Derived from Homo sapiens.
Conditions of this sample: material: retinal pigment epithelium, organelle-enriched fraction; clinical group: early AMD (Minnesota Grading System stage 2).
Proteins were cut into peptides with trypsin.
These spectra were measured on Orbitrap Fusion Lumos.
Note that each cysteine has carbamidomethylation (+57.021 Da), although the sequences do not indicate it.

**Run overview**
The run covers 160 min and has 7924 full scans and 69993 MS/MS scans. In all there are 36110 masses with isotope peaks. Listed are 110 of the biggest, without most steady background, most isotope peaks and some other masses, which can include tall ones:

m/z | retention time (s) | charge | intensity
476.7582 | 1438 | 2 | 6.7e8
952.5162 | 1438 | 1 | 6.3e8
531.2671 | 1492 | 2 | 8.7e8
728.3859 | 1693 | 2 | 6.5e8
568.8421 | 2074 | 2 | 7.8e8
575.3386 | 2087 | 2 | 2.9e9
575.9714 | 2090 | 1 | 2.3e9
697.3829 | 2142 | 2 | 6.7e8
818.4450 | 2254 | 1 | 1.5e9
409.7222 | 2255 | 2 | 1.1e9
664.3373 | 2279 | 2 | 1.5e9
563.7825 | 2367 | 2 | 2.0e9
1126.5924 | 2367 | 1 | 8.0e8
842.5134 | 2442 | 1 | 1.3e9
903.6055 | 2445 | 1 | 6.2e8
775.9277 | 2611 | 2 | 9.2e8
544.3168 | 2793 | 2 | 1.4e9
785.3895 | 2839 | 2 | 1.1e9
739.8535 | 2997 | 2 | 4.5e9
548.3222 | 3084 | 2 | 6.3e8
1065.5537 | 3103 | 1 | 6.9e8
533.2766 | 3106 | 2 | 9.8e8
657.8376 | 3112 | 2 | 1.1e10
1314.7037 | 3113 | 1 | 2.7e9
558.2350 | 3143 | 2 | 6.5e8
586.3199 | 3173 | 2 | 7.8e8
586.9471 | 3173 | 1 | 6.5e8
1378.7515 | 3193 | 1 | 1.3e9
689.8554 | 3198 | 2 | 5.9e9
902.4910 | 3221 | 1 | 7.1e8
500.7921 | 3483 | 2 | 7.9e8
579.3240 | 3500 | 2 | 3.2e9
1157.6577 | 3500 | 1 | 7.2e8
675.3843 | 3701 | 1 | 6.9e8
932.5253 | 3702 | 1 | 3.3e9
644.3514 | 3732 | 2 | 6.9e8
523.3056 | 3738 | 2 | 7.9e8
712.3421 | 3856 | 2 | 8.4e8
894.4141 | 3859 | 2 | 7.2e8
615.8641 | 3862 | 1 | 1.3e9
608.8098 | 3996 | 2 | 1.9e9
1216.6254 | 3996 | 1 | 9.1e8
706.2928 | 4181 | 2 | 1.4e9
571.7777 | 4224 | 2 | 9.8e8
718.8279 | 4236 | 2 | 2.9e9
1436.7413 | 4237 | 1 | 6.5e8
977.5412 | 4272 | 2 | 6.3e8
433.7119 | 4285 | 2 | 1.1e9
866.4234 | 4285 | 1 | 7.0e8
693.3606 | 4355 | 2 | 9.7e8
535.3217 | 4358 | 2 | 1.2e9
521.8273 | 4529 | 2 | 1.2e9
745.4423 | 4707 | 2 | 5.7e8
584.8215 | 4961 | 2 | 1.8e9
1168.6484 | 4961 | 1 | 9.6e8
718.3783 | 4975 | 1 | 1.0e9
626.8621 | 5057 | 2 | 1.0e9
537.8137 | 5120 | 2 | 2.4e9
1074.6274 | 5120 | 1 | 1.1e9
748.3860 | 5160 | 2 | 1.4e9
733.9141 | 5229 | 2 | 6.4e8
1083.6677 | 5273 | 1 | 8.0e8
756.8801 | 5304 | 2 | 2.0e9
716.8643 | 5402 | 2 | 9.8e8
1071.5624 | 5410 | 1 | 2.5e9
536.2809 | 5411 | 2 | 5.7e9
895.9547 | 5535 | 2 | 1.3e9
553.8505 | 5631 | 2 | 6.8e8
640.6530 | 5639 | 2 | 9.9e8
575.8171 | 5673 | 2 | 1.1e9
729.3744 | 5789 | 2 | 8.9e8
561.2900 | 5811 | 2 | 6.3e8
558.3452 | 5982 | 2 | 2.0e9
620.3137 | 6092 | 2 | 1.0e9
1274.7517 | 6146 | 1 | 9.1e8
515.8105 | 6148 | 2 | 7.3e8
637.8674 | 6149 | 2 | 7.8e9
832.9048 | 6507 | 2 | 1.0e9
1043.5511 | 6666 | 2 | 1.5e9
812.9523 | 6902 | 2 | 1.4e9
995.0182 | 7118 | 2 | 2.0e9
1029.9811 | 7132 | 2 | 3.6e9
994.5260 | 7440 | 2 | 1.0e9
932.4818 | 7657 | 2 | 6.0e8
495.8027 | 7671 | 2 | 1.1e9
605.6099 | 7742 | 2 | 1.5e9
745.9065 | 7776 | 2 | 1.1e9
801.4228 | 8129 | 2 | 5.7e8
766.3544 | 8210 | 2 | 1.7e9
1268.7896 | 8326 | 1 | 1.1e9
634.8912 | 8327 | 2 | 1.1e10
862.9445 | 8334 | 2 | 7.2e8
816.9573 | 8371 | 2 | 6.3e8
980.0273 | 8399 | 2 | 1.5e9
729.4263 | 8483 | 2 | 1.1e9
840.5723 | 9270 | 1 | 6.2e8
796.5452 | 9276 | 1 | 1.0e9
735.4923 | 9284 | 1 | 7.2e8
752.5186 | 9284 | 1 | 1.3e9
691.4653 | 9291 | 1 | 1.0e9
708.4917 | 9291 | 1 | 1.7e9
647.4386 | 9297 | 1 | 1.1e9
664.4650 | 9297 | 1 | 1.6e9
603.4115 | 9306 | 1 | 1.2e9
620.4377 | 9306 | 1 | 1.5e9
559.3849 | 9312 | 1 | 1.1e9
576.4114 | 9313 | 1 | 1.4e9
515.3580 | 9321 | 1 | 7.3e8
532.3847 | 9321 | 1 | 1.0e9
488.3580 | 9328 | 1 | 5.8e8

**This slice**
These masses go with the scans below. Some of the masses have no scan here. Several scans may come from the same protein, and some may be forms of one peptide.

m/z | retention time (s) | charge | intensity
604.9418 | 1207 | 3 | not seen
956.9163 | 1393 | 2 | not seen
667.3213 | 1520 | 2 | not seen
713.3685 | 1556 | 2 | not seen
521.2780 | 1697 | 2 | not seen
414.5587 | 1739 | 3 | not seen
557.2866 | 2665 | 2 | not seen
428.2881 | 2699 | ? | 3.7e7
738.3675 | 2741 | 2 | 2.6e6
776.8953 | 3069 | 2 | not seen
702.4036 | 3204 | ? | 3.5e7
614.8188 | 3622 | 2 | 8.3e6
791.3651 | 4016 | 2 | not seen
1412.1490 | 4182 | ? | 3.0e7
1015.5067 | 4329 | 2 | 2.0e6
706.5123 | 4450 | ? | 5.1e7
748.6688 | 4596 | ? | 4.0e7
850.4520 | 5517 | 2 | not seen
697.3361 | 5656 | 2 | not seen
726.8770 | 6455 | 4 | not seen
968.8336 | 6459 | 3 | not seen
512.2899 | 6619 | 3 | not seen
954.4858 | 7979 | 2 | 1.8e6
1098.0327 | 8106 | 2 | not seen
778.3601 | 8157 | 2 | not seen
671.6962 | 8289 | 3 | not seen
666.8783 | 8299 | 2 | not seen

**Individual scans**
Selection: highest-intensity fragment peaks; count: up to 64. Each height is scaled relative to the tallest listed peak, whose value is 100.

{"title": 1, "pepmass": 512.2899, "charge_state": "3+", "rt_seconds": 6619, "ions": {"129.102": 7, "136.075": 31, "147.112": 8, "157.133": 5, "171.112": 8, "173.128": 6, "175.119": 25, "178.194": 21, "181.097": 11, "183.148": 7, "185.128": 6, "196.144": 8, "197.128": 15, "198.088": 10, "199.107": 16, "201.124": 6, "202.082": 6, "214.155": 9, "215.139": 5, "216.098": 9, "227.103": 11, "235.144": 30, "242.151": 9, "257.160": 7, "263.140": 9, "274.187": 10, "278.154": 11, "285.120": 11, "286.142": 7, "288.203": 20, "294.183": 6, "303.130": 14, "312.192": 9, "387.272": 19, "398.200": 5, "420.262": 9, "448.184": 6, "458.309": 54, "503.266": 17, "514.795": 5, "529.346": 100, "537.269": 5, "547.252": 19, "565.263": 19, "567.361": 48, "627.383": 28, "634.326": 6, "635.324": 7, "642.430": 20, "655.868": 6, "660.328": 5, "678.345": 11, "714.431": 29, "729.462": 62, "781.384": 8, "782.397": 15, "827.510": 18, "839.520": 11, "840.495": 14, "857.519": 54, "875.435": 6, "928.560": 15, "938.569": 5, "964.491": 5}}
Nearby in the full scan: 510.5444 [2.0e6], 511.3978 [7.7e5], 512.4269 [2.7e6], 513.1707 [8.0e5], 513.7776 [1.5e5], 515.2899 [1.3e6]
Ion assignments: y5 529.346, y7 729.462, y4 458.309, y8 857.519, imm(Y) 136.075, a2 235.144, y1 175.119, y6 642.430, y3 387.272, b5 565.263, b5-H2O 547.252, internal-TI-H2O 197.128, internal-SNT 303.130, y8-NH3 840.495, internal-SNT-H2O 285.120, b6 678.345, y2 274.187, internal-NT-H2O 198.088, internal-IQ-CO 214.155, b2 263.140, internal-IQ 242.151, internal-NT 216.098, y8-H2O^2 420.262, y2-NH3 257.160, internal-SL-CO 173.128, internal-LA 185.128, internal-SL 201.124, internal-SN 202.082, internal-LA-CO 157.133, internal-TI 215.139, a5 537.269
ID: VYSNTIQSLAAIVR
Assignment confidence: near certain

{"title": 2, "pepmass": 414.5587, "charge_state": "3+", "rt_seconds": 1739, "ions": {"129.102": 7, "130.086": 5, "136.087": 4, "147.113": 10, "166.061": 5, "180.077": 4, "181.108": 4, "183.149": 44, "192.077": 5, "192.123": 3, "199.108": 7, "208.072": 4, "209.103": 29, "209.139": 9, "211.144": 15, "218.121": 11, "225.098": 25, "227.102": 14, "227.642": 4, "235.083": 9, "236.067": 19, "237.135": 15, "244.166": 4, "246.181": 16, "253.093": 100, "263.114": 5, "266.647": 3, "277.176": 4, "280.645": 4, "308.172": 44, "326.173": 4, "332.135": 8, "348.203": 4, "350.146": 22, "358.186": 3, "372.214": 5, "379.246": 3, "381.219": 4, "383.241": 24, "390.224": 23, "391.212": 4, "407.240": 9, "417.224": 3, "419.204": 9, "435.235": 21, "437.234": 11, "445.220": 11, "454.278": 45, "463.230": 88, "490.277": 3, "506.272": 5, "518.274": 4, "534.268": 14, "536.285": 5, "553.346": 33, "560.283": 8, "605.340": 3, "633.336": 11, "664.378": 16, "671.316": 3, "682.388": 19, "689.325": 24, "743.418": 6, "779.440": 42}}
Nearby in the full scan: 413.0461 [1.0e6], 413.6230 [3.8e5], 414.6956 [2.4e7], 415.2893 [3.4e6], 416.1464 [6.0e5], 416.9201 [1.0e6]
Ion assignments: b2 253.093, b4 463.230, y4 454.278, internal-PL-CO 183.149, internal-VAH 308.172, y7 779.440, y5 553.346, internal-AH 209.103, a2 225.098, b6 689.325, y3 383.241, y7^2 390.224, b3 350.146, a4 435.235, y6 682.388, y6-H2O 664.378, y2 246.181, internal-HV 237.135, internal-PL 211.144, internal-PE 227.102, internal-PEVAH 534.268, b4-H2O 445.220, internal-PEVAHV 633.336, y1 147.113, b2-H2O 235.083, internal-VAHV 407.240, internal-HV-CO 209.139, b3-H2O 332.135, b5 560.283, internal-PE-CO 199.108, y1-H2O 129.102, y1-NH3 130.086, b5^2 280.645, internal-AH-CO 181.108, internal-PEV 326.173, y7-H2O^2 381.219, internal-HPL 348.203, y5^2 277.176, y4^2 227.642, y3^2 192.123, b6-H2O 671.316
ID: DHPLPEVAHVK
Assignment confidence: near certain

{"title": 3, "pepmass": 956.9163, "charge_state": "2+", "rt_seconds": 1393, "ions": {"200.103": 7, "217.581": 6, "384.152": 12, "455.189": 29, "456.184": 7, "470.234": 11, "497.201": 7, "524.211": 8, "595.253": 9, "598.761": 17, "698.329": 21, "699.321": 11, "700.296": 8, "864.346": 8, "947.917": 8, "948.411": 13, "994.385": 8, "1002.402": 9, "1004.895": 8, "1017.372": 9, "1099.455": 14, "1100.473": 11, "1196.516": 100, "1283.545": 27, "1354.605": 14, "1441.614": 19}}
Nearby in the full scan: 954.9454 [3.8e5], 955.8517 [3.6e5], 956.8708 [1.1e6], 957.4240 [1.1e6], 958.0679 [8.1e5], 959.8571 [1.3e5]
Ion assignments: y11 1196.516, b5-NH3 455.189, y12 1283.545, y6 698.329, y14 1441.614, y11^2 598.761, y10 1099.455, prec-H2O^2 13C 948.411, b4-NH3 384.152, y4 470.234, y9 1002.402, prec-H2O^2 947.917, b2 200.103
ID: QASNASASPPSGCPMHEGK
Assignment confidence: near certain

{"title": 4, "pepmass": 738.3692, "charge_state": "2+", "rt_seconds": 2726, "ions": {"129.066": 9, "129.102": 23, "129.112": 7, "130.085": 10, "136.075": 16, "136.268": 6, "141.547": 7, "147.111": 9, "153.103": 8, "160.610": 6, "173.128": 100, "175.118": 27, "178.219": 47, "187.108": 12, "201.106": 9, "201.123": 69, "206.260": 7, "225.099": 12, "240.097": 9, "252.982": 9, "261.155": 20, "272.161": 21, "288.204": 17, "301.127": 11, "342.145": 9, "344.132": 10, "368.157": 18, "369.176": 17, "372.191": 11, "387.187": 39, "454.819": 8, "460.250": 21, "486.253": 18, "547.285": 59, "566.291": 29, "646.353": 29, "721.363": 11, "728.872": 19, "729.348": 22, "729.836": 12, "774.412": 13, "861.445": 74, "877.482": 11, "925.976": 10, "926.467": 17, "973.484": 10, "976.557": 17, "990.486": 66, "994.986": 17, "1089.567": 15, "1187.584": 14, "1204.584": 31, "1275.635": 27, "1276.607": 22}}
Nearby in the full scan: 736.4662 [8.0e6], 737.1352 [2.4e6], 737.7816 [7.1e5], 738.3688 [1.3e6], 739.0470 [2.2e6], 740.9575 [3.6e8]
Ion assignments: a2 173.128, y8 861.445, b2 201.123, y9 990.486, y5 547.285, b4 387.187, y11 1204.584, y6 646.353, y12 1275.635, y1-H2O 129.102, b3 272.161, y4 460.250, y2 261.155, b5 486.253, b4-H2O 369.176, y10 1089.567, y7 774.412, internal-VS 187.108, y3-NH3 372.191, y1-NH3 130.085, y1 147.111
ID: SLADVESQVSAQNK
Assignment confidence: near certain

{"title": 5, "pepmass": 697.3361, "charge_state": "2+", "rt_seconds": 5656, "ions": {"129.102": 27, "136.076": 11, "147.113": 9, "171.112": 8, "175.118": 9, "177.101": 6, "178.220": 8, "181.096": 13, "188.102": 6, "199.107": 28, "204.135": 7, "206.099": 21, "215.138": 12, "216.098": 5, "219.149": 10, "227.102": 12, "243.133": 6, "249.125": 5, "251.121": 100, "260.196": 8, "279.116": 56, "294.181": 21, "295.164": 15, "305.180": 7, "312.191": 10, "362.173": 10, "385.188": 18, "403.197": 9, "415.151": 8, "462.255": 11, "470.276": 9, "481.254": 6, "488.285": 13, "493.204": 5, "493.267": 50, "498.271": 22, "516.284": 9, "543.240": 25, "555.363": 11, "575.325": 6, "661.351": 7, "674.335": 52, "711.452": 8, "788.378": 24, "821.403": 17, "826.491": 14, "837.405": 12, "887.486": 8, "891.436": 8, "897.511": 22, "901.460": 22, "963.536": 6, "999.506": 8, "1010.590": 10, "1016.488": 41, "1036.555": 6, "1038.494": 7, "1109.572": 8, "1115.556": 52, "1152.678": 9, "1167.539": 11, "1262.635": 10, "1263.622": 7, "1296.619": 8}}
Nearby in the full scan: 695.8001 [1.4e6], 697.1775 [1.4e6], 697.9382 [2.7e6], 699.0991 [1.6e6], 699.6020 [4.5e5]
Ion assignments: a2 251.121, b2 279.116, y10 1115.556, y6 674.335, y9 1016.488, internal-PDSDK 543.240, y7 788.378, y8 901.460, y4 462.255, internal-FVD 362.173, y11 1262.635, y2 260.196
ID: MFVDLNPDSDKI
Assignment confidence: near certain

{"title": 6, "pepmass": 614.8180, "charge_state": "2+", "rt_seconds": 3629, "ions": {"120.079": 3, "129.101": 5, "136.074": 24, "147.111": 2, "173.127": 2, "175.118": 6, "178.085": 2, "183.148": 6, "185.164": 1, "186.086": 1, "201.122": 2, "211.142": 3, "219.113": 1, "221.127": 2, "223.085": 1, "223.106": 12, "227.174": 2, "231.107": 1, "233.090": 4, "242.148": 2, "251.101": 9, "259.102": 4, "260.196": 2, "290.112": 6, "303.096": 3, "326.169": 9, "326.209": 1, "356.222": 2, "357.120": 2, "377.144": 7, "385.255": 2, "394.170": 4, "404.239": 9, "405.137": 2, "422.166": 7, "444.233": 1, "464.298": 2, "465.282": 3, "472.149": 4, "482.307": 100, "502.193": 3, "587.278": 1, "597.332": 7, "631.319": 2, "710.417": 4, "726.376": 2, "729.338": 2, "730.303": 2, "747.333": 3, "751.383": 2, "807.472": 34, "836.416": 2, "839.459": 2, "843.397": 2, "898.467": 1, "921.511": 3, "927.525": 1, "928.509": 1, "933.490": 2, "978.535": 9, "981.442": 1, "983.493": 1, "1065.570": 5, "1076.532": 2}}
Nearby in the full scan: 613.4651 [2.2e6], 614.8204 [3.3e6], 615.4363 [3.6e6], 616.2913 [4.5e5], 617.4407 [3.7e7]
Ion assignments: y4 482.307, y7 807.472, imm(Y) 136.074, a2 223.106, b2 251.101, internal-PLD 326.169, y7^2 404.239, y9 978.535, b4 422.166, y5 597.332, b3-H2O 290.112, y1 175.118, internal-PL-CO 183.148, y10 1065.570, internal-SGN 259.102, a4 394.170, b2-H2O 233.090, y6 710.417, y4-NH3 465.282, b7 747.333, b5-NH3 502.193, internal-PL 211.142, y8 921.511, y4-H2O 464.298, b4-NH3 405.137, b7-NH3 730.303, y3 385.255
ID: YSGNPLDPPLR
Assignment confidence: near certain

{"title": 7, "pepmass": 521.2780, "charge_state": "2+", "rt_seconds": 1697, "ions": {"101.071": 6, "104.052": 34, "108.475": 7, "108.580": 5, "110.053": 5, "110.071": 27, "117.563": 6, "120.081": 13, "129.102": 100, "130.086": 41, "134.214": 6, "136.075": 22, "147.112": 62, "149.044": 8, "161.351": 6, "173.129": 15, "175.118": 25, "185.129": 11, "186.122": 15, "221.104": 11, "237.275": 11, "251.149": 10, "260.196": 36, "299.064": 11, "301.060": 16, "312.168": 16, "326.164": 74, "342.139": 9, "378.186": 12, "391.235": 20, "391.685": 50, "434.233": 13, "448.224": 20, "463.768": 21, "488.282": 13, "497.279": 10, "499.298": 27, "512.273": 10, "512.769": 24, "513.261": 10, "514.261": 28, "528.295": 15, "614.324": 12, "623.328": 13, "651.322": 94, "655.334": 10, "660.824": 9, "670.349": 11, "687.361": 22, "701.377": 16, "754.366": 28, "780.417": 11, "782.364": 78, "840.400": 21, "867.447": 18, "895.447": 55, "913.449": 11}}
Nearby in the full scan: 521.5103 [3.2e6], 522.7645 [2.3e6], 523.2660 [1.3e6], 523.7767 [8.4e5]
Ion assignments: y1-H2O 129.102, b5 651.322, b6 782.364, b5^2 326.164, y1 147.112, b7 895.447, b6^2 391.685, y1-NH3 130.086, y2 260.196, imm(M) 104.052, a6 754.366, b4 514.261, imm(H) 110.071, prec-NH3^2 512.769, y7^2 463.768, b7^2 448.224, y3 391.235, a7 867.447, y4 528.295, a5 623.328, prec-H2O^2 512.273
ID: DRLEHMLK
Assignment confidence: near certain

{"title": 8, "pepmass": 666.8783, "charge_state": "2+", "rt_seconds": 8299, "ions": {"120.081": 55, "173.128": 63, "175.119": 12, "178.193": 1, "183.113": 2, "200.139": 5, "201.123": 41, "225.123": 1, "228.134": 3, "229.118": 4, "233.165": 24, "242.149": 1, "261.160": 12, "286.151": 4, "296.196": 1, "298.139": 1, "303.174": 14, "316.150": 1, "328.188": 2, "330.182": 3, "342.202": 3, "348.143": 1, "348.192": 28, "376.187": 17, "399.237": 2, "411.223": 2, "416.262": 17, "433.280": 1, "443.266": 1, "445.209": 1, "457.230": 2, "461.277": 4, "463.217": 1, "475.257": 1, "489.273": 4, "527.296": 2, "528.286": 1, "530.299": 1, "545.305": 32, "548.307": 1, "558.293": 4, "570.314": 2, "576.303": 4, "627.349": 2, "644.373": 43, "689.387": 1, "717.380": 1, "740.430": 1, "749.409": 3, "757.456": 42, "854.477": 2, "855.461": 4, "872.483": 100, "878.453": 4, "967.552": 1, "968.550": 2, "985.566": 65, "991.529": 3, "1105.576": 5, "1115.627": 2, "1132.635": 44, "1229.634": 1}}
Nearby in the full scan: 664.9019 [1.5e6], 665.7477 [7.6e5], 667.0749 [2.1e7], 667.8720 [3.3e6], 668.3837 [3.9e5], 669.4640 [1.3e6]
Ion assignments: y7 872.483, y8 985.566, a2 173.128, imm(F) 120.081, y9 1132.635, y5 644.373, y6 757.456, b2 201.123, y4 545.305, b3 348.192, internal-LF-CO 233.165, y3 416.262, internal-FLD 376.187, y2 303.174, y1 175.119, internal-LF 261.160, b5 576.303, b4 461.277, internal-LD 229.118, y2-NH3 286.151, b5-H2O 558.293, y7-NH3 855.461, internal-LFLD 489.273, internal-LDL 342.202, b3-H2O 330.182, y3-NH3 399.237, y7-H2O 854.477, internal-DLVE 457.230, y4-H2O 527.296, b2-H2O 183.113, internal-DLV 328.188, y8-NH3 968.550, y5-NH3 627.349, a5 548.307, y8-H2O 967.552, internal-LQ 242.149, y6-NH3 740.430, b6 689.387, a4 433.280, b4-H2O 443.266
ID: SLFLDLVELQR
Assignment confidence: near certain

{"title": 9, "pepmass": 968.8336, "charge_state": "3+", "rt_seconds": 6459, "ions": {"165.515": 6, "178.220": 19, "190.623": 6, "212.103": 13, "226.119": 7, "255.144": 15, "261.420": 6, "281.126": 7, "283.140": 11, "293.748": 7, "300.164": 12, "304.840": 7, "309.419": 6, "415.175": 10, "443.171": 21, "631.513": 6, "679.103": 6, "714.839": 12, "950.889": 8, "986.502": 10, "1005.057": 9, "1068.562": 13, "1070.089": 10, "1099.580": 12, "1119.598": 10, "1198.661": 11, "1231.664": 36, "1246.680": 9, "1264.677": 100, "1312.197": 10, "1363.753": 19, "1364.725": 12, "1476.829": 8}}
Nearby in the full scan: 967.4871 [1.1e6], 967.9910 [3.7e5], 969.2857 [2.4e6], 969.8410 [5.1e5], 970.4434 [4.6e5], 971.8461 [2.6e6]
Ion assignments: y11 1264.677, y23^2 1231.664, b5 443.171, y12 1363.753, a4 255.144, y9 1068.562, b3 212.103, b15^2 714.839, b4 283.140, a5 415.175, y19^2 1005.057, y11-H2O 1246.680, y13 1476.829, internal-PQ 226.119
ID: GPGACPQVEGLAGPHLVPVGWESHLALR
Assignment confidence: very likely

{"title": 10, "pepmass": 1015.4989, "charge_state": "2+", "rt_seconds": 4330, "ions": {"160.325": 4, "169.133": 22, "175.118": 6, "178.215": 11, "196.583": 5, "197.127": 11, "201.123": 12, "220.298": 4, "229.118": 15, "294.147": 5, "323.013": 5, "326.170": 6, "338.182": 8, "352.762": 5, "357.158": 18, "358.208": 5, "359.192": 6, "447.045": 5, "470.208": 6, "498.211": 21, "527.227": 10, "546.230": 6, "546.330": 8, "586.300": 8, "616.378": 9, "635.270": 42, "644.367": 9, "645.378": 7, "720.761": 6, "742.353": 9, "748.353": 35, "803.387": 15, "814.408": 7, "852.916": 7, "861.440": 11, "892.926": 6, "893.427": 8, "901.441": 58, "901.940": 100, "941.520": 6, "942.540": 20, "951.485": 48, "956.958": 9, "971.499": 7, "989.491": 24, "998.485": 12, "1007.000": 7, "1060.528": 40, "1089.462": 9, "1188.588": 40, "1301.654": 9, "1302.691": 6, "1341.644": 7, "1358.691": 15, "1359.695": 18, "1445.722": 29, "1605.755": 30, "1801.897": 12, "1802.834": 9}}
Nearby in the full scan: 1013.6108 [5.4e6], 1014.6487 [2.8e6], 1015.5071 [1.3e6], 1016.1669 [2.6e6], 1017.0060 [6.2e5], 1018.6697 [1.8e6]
Ion assignments: y15^2 13C 901.940, y15^2 901.441, y4 635.270, y9 1188.588, y8 1060.528, y5 748.353, y13 1605.755, y12 1445.722, y7 989.491, internal-PV-CO 169.133, y3 498.211, internal-PVC 357.158, y11 13C 1359.695, y11 1358.691, y13^2 803.387, b2 229.118, a2 201.123, internal-PV 197.127, y6 861.440, y16-H2O^2 956.958, y15-NH3^2 13C 893.427, y2 338.182, y14^2 852.916, y15-NH3^2 892.926, y1 175.118, b3 326.170
ID: VEPVCSGLQAQILHCYR
Assignment confidence: near certain

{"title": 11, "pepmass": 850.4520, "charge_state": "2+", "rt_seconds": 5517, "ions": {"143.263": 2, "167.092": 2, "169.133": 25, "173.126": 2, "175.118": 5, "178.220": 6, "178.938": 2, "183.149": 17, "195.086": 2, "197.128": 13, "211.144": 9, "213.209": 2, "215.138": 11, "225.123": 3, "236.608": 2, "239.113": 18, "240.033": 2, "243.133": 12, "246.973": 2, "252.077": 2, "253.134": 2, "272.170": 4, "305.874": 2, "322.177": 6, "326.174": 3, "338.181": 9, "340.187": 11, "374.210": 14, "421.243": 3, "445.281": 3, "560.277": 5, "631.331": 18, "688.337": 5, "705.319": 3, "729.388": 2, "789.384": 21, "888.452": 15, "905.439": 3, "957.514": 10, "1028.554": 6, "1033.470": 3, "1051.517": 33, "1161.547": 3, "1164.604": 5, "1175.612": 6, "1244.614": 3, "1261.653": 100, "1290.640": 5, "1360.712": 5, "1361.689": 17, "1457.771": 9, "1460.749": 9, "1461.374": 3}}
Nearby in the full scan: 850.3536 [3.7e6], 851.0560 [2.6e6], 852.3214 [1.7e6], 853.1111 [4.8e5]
Ion assignments: y11 1261.653, y9 1051.517, internal-PV-CO 169.133, y7 789.384, y11^2 631.331, internal-LP-CO 183.149, y8 888.452, y3 374.210, internal-PV 197.128, b2 243.133, a2 215.138, b3 340.187, y13 1457.771, internal-LP 211.144, b3-H2O 322.177, y12 1360.712, y1 175.118, y10 1164.604, y5 560.277, y6 688.337, b2-H2O 225.123, y11-NH3 1244.614, b4-H2O 421.243, y13^2 729.388
ID: ELPVPIYVTQGEAQR
Assignment confidence: near certain

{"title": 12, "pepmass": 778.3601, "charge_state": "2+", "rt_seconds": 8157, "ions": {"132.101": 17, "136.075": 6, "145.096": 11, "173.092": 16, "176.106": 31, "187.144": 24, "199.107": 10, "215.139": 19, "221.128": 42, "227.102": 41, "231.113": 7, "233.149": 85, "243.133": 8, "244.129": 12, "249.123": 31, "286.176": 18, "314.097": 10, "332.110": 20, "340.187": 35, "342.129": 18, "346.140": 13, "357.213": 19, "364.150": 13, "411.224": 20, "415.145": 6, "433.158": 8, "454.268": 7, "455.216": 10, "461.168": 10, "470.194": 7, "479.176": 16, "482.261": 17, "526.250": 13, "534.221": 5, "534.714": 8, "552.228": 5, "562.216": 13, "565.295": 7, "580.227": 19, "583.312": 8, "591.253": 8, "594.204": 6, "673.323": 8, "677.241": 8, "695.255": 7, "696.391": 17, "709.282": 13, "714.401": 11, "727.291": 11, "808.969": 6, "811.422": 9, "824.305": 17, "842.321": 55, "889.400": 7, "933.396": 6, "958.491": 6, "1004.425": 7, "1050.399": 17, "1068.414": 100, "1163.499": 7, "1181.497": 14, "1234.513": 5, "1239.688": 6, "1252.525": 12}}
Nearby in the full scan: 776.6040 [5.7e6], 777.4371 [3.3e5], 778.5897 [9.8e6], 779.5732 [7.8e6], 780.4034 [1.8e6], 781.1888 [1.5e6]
Ion assignments: b9 1068.414, y2 233.149, b7 842.321, a2 221.128, internal-PE 227.102, internal-PEL 340.187, b2 249.123, internal-PELA 411.224, internal-TDD 332.110, b5 580.227, y4-H2O 357.213, y2-H2O 215.139, internal-DPE 342.129, y3-H2O 286.176, b9-H2O 1050.399, y7-H2O 696.391, b7-H2O 824.305, y1 132.101, internal-PELAA 482.261, b4 479.176, internal-AT 173.092, b10 1181.497, b5-H2O 562.216, b3-H2O 346.140, b6-H2O 709.282, b3 364.150, b11 1252.525, internal-AAT 244.129, y7 714.401, b6 727.291, internal-AT-CO 145.096, internal-DPEL 455.216, internal-PE-CO 199.107, internal-TDD-H2O 314.097, b4-H2O 461.168, y8-H2O 811.422, internal-TDDT 433.158, internal-EL 243.133, b2-H2O 231.113, y9-H2O 958.491, a5 552.228, b11-H2O 1234.513
ID: FTDDTFDPELAATI
Assignment confidence: near certain

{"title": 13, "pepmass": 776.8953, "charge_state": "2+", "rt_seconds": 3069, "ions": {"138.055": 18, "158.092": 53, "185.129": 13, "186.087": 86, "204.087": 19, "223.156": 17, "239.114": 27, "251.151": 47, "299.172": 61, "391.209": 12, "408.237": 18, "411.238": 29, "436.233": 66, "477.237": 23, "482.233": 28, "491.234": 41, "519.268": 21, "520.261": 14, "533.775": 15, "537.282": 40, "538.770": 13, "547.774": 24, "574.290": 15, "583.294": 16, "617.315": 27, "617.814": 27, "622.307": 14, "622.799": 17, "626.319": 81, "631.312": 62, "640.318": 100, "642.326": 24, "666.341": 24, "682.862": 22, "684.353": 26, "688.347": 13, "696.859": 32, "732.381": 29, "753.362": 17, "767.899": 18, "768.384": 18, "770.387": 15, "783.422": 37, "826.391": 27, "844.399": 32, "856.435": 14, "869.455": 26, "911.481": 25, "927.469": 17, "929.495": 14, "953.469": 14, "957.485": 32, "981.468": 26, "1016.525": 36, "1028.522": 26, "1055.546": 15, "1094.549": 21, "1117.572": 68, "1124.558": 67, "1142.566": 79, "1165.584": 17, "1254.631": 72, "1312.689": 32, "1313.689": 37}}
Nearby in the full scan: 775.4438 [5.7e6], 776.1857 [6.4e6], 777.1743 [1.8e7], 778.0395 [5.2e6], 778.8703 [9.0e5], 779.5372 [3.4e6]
Ion assignments: b12^2 640.318, b2 186.087, b11 1142.566, y12 1254.631, y11 1117.572, b11-H2O 1124.558, b4 436.233, b12-H2O^2 631.312, b3 299.172, a2 158.092, internal-IH 251.151, b5 537.282, b7 783.422, y10 1016.525, b13^2 696.859, y4 411.238, b14^2 732.381, internal-HT 239.114, y9 869.455, b6 684.353, b8 911.481, y7 642.326, b6-H2O 666.341, b5-H2O 519.268, a4 408.237, prec-NH3^2 768.384, prec-H2O^2 767.899, y8-NH3 753.362, internal-IH-CO 223.156, y8 770.387, b5-NH3 520.261, b13-NH3^2 688.347, internal-AI 185.129
ID: NAIHTFVQSGSHLAA
Assignment confidence: near certain

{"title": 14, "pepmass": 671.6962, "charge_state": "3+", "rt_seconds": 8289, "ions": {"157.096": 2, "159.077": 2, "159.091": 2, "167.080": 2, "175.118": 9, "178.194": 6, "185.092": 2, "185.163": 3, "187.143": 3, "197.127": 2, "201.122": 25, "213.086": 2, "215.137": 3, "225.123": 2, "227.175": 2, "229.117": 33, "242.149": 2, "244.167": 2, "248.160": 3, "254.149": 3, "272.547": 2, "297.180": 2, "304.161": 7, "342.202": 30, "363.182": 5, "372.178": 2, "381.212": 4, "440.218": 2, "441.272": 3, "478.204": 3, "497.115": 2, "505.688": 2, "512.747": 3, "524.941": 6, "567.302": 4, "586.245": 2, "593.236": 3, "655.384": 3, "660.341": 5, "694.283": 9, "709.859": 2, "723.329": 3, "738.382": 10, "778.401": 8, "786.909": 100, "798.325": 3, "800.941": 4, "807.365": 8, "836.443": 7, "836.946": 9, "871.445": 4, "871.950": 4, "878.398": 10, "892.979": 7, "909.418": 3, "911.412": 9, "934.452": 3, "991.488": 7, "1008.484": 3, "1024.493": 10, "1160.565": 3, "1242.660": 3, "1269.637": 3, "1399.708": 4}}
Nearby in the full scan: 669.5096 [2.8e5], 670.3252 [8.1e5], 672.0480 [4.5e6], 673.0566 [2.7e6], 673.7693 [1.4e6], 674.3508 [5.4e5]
Ion assignments: y15^2 786.909, b2 229.117, b3 342.202, a2 201.122, y14^2 738.382, y1 175.118, y16^2 13C 836.946, y15-NH3^2 778.401, y17^2 892.979, y2 304.161, y16^2 836.443, y12^2 660.341, y10^2 567.302, internal-VPG 254.149, b4 441.272, y13^2 709.859, internal-GV 157.096, internal-LL 227.175, internal-VP 197.127
ID: DLLVPGVGELFGGGLREER
Assignment confidence: near certain

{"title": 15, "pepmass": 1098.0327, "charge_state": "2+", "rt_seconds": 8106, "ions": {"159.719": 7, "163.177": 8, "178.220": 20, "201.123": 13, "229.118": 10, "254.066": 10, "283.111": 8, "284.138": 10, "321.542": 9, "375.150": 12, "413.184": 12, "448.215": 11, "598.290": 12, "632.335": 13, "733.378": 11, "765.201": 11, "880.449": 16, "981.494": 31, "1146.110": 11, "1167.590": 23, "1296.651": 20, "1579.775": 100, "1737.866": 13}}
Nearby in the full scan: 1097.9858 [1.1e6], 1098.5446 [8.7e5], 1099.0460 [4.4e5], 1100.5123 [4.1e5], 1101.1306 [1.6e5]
Ion assignments: y14 1579.775, y9 981.494, y11 1167.590, y12 1296.651, y8 880.449, y16 1737.866, y6 632.335, a2 201.123, internal-PWE 413.184, b6-H2O 598.290, y7 733.378, y4 448.215, b2 229.118, internal-PW 284.138
ID: DLQTGTPWESVTFTALGTDR
Assignment confidence: near certain

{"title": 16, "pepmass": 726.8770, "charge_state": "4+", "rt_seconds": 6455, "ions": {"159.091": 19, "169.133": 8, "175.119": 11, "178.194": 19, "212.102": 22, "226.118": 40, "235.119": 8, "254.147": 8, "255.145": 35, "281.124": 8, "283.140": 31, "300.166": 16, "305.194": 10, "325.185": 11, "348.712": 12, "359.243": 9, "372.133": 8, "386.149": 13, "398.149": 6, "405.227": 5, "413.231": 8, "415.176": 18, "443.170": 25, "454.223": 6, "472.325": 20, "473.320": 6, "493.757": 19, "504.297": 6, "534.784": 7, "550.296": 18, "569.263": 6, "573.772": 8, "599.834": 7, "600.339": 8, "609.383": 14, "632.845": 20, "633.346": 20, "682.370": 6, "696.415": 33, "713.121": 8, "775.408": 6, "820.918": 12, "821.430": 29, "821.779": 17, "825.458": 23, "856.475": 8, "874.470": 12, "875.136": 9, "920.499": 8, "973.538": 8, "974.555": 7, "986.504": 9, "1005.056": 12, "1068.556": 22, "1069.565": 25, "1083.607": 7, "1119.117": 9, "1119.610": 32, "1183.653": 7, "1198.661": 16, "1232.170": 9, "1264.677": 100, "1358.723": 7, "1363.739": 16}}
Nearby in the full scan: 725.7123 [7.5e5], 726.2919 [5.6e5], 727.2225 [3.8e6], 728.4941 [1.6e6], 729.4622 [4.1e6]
The same neutral mass as scan 9, at another charge and at about the same time. Recurring here: that scan's b3, b4, b5, y9, y11, y12 and y19^2.
Ion assignments: y11 1264.677, internal-PQ 226.118, a4 255.145, y6 696.415, b4 283.140, y20^2 1069.565, b5 443.170, y7 825.458, b3 212.102, y9 1068.556, y11^2 13C 633.346, y4 472.325, y11^2 632.845, imm(W) 159.091, a5 415.176, y12 1363.739, y5 609.383, internal-CPQ 386.149, y6^2 348.712, y19^2 1005.056, b17^2 820.918, internal-PQV 325.185, y1 175.119, y5^2 305.194, y3 359.243, y21^2 1119.117, internal-PH 235.119, internal-PVG 254.147, y7^2 413.231, y9^2 534.784, y12^2 682.370, internal-GPHL 405.227
ID: GPGACPQVEGLAGPHLVPVGWESHLALR
Assignment confidence: near certain

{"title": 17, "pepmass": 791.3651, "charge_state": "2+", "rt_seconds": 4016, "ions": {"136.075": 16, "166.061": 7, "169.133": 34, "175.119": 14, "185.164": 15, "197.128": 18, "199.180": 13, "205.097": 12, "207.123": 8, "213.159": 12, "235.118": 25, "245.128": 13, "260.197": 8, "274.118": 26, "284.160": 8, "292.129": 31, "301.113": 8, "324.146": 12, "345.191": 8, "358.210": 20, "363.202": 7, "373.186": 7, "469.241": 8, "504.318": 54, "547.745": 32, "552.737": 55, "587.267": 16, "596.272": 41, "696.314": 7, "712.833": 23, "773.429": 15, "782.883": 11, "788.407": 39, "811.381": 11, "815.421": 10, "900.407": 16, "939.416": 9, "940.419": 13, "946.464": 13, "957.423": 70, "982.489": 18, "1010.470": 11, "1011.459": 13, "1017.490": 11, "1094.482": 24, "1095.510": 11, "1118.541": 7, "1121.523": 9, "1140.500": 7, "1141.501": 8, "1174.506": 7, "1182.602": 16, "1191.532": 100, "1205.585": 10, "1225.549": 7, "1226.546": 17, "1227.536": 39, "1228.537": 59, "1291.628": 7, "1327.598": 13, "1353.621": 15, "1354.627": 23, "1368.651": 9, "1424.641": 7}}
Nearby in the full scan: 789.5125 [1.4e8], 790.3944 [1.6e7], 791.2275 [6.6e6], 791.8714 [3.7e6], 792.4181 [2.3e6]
Ion assignments: y11 1191.532, y9 957.423, y11^2 596.272, y10^2 547.745, b3 292.129, b3-H2O 274.118, y10 1094.482, y8 900.407, y11-H2O^2 587.267, y1 175.119, b2 205.097, y9-H2O 939.416, internal-SVP 284.160, b4-H2O 373.186, y6 696.314, y11-NH3 1174.506
ID: FGSVPHGGFGMGFER
Assignment confidence: near certain

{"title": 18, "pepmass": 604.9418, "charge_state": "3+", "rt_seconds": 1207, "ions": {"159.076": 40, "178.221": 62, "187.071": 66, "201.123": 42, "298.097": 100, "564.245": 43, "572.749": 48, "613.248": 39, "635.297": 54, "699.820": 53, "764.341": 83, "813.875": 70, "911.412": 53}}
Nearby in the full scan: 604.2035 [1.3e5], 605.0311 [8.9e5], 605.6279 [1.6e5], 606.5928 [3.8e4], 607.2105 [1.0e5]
Ion assignments: y12^2 764.341, y13^2 813.875, b2 187.071, y10^2 635.297, y11^2 699.820, a2 159.076
ID: GEVEEDKENKEYSEK
Assignment confidence: very likely

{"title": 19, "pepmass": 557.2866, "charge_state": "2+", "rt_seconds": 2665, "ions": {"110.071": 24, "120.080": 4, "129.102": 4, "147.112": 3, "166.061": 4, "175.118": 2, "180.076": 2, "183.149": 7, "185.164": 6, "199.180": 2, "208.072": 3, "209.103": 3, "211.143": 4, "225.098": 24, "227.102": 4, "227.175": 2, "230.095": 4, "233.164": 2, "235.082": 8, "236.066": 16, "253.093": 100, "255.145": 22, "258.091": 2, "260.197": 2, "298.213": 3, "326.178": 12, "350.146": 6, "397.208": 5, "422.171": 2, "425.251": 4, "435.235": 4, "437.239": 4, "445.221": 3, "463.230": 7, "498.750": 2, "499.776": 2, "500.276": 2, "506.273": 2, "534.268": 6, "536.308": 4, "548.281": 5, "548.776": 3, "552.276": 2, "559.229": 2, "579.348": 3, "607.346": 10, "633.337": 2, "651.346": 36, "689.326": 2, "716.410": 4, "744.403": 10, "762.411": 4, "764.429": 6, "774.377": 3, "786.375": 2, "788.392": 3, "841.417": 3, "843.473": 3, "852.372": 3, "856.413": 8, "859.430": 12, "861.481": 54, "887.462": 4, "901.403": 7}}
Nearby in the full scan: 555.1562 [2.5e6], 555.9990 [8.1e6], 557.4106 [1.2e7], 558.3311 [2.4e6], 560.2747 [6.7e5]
Against scan 2, this peptide measures about 128.10 Da lighter. The peaks in common include scan 2's b2, b3, b4 and b6. Shifted by that mass: scan 2's y3 to 255.145 (y2 here), y5 to 425.251 (y4 here), y7 to 651.346 (y6 here).
Ion assignments: b2 253.093, y8 861.481, y6 651.346, a2 225.098, imm(H) 110.071, y2 255.145, b8 859.430, internal-PLPEVA 607.346, b2-H2O 235.082, b4 463.230, internal-PL-CO 183.149, internal-PEVAH 534.268, b3 350.146, y7 764.429, internal-PEVA 397.208, prec-H2O^2 548.281, internal-PL 211.143, internal-PLPEV 536.308, y4 425.251, internal-PLPE 437.239, a4 435.235, internal-PE 227.102, y8-H2O 843.473, b7 788.392, prec-NH3^2 548.776, internal-AH 209.103, b8-H2O 841.417, b4-H2O 445.221, y6-H2O 633.337, y9^2 13C 500.276, b9^2 498.750, b6 689.326, y9^2 499.776
ID: DHPLPEVAHV
Assignment confidence: near certain

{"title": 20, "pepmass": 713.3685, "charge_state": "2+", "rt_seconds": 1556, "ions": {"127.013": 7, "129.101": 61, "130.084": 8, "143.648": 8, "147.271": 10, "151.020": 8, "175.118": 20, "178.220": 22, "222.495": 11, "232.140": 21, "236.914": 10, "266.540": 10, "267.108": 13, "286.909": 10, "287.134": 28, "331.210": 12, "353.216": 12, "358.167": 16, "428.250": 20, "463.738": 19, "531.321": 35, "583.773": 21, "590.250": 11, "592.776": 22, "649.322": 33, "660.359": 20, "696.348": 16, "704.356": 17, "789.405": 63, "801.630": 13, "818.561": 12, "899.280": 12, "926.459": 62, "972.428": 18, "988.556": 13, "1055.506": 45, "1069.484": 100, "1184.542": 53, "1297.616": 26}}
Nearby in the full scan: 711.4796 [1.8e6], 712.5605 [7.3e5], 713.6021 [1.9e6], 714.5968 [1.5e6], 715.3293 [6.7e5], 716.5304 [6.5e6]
Ion assignments: y7 789.405, y8 926.459, y10 1184.542, y9 1055.506, y5 531.321, y11^2 649.322, y11 1297.616, y10^2 592.776, y10-H2O^2 583.773, y2 232.140, y1 175.118, y6 660.359, y8^2 463.738, prec-H2O^2 704.356, internal-EH 267.108, y3 331.210, b3-H2O 353.216
ID: KLEEHEESLVGR
Assignment confidence: near certain

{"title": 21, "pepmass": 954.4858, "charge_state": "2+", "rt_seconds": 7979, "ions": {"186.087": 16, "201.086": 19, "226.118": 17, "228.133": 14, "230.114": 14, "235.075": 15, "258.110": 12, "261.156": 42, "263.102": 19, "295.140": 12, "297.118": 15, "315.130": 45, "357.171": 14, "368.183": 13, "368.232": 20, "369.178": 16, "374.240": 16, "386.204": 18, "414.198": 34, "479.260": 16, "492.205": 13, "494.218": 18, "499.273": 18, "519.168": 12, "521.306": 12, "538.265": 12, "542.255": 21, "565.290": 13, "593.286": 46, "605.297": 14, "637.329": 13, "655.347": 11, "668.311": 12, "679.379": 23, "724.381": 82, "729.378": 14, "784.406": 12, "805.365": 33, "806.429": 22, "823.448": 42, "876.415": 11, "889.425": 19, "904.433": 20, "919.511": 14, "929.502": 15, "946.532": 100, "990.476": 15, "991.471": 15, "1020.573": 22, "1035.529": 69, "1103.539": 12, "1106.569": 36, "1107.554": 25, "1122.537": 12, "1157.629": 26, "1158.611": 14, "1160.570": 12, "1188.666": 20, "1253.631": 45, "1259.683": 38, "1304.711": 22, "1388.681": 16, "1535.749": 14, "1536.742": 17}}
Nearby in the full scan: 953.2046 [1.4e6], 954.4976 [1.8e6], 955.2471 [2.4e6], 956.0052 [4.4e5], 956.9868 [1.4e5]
Ion assignments: y6 724.381, y9 1035.529, internal-PQMHV 593.286, y11 1253.631, b4 315.130, y7 823.448, y10 1106.569, b5 414.198, y7-NH3 806.429, b6 542.255, y3 368.232, a5 386.204, y4 499.273, internal-PQMH 494.218, b3 186.087, b4-H2O 297.118, b7-H2O 637.329, internal-PDVPQM 668.311, internal-GAE 258.110, b8-H2O 784.406, b7 655.347
ID: GGAEVQIFAPDVPQMHVI
Assignment confidence: near certain

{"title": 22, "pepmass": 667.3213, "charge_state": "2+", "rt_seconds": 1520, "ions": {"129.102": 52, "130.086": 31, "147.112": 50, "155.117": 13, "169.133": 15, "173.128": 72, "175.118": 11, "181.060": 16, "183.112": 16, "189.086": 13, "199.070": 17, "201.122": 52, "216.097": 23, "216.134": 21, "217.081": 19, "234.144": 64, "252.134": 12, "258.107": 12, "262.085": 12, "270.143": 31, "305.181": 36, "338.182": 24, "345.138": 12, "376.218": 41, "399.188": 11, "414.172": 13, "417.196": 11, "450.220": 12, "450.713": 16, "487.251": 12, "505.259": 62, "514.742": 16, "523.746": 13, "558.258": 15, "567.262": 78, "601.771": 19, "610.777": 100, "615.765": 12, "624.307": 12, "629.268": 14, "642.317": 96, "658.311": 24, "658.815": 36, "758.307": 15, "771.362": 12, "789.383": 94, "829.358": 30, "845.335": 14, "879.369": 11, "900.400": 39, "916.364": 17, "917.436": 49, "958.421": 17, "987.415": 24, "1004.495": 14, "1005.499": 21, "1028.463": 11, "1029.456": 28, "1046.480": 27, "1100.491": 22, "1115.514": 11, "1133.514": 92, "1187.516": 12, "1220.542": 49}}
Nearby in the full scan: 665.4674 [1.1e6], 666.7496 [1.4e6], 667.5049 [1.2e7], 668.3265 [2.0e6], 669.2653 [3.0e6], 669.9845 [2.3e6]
Ion assignments: y11^2 610.777, y6 642.317, y7 789.383, y10 1133.514, y10^2 567.262, a2 173.128, y2 234.144, y5 505.259, b2 201.122, y1-H2O 129.102, y1 147.112, y8 917.436, y11 1220.542, y4 376.218, y3 305.181, prec-H2O^2 13C 658.815, y1-NH3 130.086, b3-H2O 270.143, b9 1029.456, y9 1046.480, prec-H2O^2 658.311, b10 1100.491, y2-H2O 216.134, y11-H2O^2 601.771, internal-SE 217.081, b8 958.421, internal-SE-H2O 199.070, b2-H2O 183.112, y8-NH3^2 450.713, y9-H2O^2 514.742, y10-H2O^2 558.258, internal-FHE 414.172, internal-SE-CO 189.086, y9^2 523.746, y6-H2O 624.307, internal-SEQ 345.138, y5-H2O 487.251, b11 1187.516, y8-H2O^2 450.220, internal-EQ 258.107, b4-H2O 399.188, b4 417.196, y10-H2O 1115.514
ID: LSSEQFHEAASK
Assignment confidence: near certain

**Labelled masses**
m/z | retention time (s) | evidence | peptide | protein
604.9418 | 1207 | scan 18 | GEVEEDKENKEYSEK | GOLGB1
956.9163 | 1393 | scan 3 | QASNASASPPSGCPMHEGK | HCCS
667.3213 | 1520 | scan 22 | LSSEQFHEAASK | CHCHD6
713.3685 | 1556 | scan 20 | KLEEHEESLVGR | GOLGB1
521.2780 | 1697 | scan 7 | DRLEHMLK | NARS2
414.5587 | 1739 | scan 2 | DHPLPEVAHVK | COX4I1
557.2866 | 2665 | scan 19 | DHPLPEVAHV | COX4I1
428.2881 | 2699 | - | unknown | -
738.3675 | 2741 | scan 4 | SLADVESQVSAQNK | GOLGB1
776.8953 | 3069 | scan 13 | NAIHTFVQSGSHLAA | CAT
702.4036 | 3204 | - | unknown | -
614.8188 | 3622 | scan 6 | YSGNPLDPPLR | VWA8
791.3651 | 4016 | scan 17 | FGSVPHGGFGMGFER | NARS2
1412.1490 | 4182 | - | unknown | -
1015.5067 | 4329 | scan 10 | VEPVCSGLQAQILHCYR | CHCHD6
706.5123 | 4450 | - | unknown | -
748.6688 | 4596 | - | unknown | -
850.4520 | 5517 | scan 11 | ELPVPIYVTQGEAQR | PLXNB3
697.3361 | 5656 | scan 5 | MFVDLNPDSDKI | GNAQ (or a close relative)
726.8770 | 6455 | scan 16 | GPGACPQVEGLAGPHLVPVGWESHLALR | PLXNB3
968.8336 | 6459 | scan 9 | GPGACPQVEGLAGPHLVPVGWESHLALR | PLXNB3
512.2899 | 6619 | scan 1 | VYSNTIQSLAAIVR | GNAO1
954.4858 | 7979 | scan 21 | GGAEVQIFAPDVPQMHVI | GATD3
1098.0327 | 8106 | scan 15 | DLQTGTPWESVTFTALGTDR | BCS1L
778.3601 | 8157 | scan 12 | FTDDTFDPELAATI | RAB18
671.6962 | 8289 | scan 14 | DLLVPGVGELFGGGLREER | NARS2
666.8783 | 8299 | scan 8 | SLFLDLVELQR | ACOX3

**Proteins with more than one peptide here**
- Scans 2 and 19: 2 peptides of Cytochrome c oxidase subunit 4 isoform 1, mitochondrial (COX4I1, P13073). These scans cover residues 43-53 of its 169 residues.
- Scans 4, 18 and 20: 3 peptides of Golgin subfamily B member 1 (GOLGB1, Q14789). These scans cover residues 260-271, 1035-1049 and 1519-1532 of its 3259 residues.
- Scans 7, 14 and 17: 3 peptides of Asparaginyl-tRNA synthetase (NARS2, Q96I59). These scans cover residues 308-315, 393-411 and 437-451 of its 477 residues.
- Scans 9, 11 and 16: 2 peptides of Plexin-B3 (PLXNB3, Q9ULL4). These scans cover residues 677-704 and 760-774 of its 1909 residues.
- Scans 10 and 22: 2 peptides of MICOS complex subunit MIC25 (CHCHD6, Q9BRQ6). These scans cover residues 172-183 and 193-209 of its 235 residues.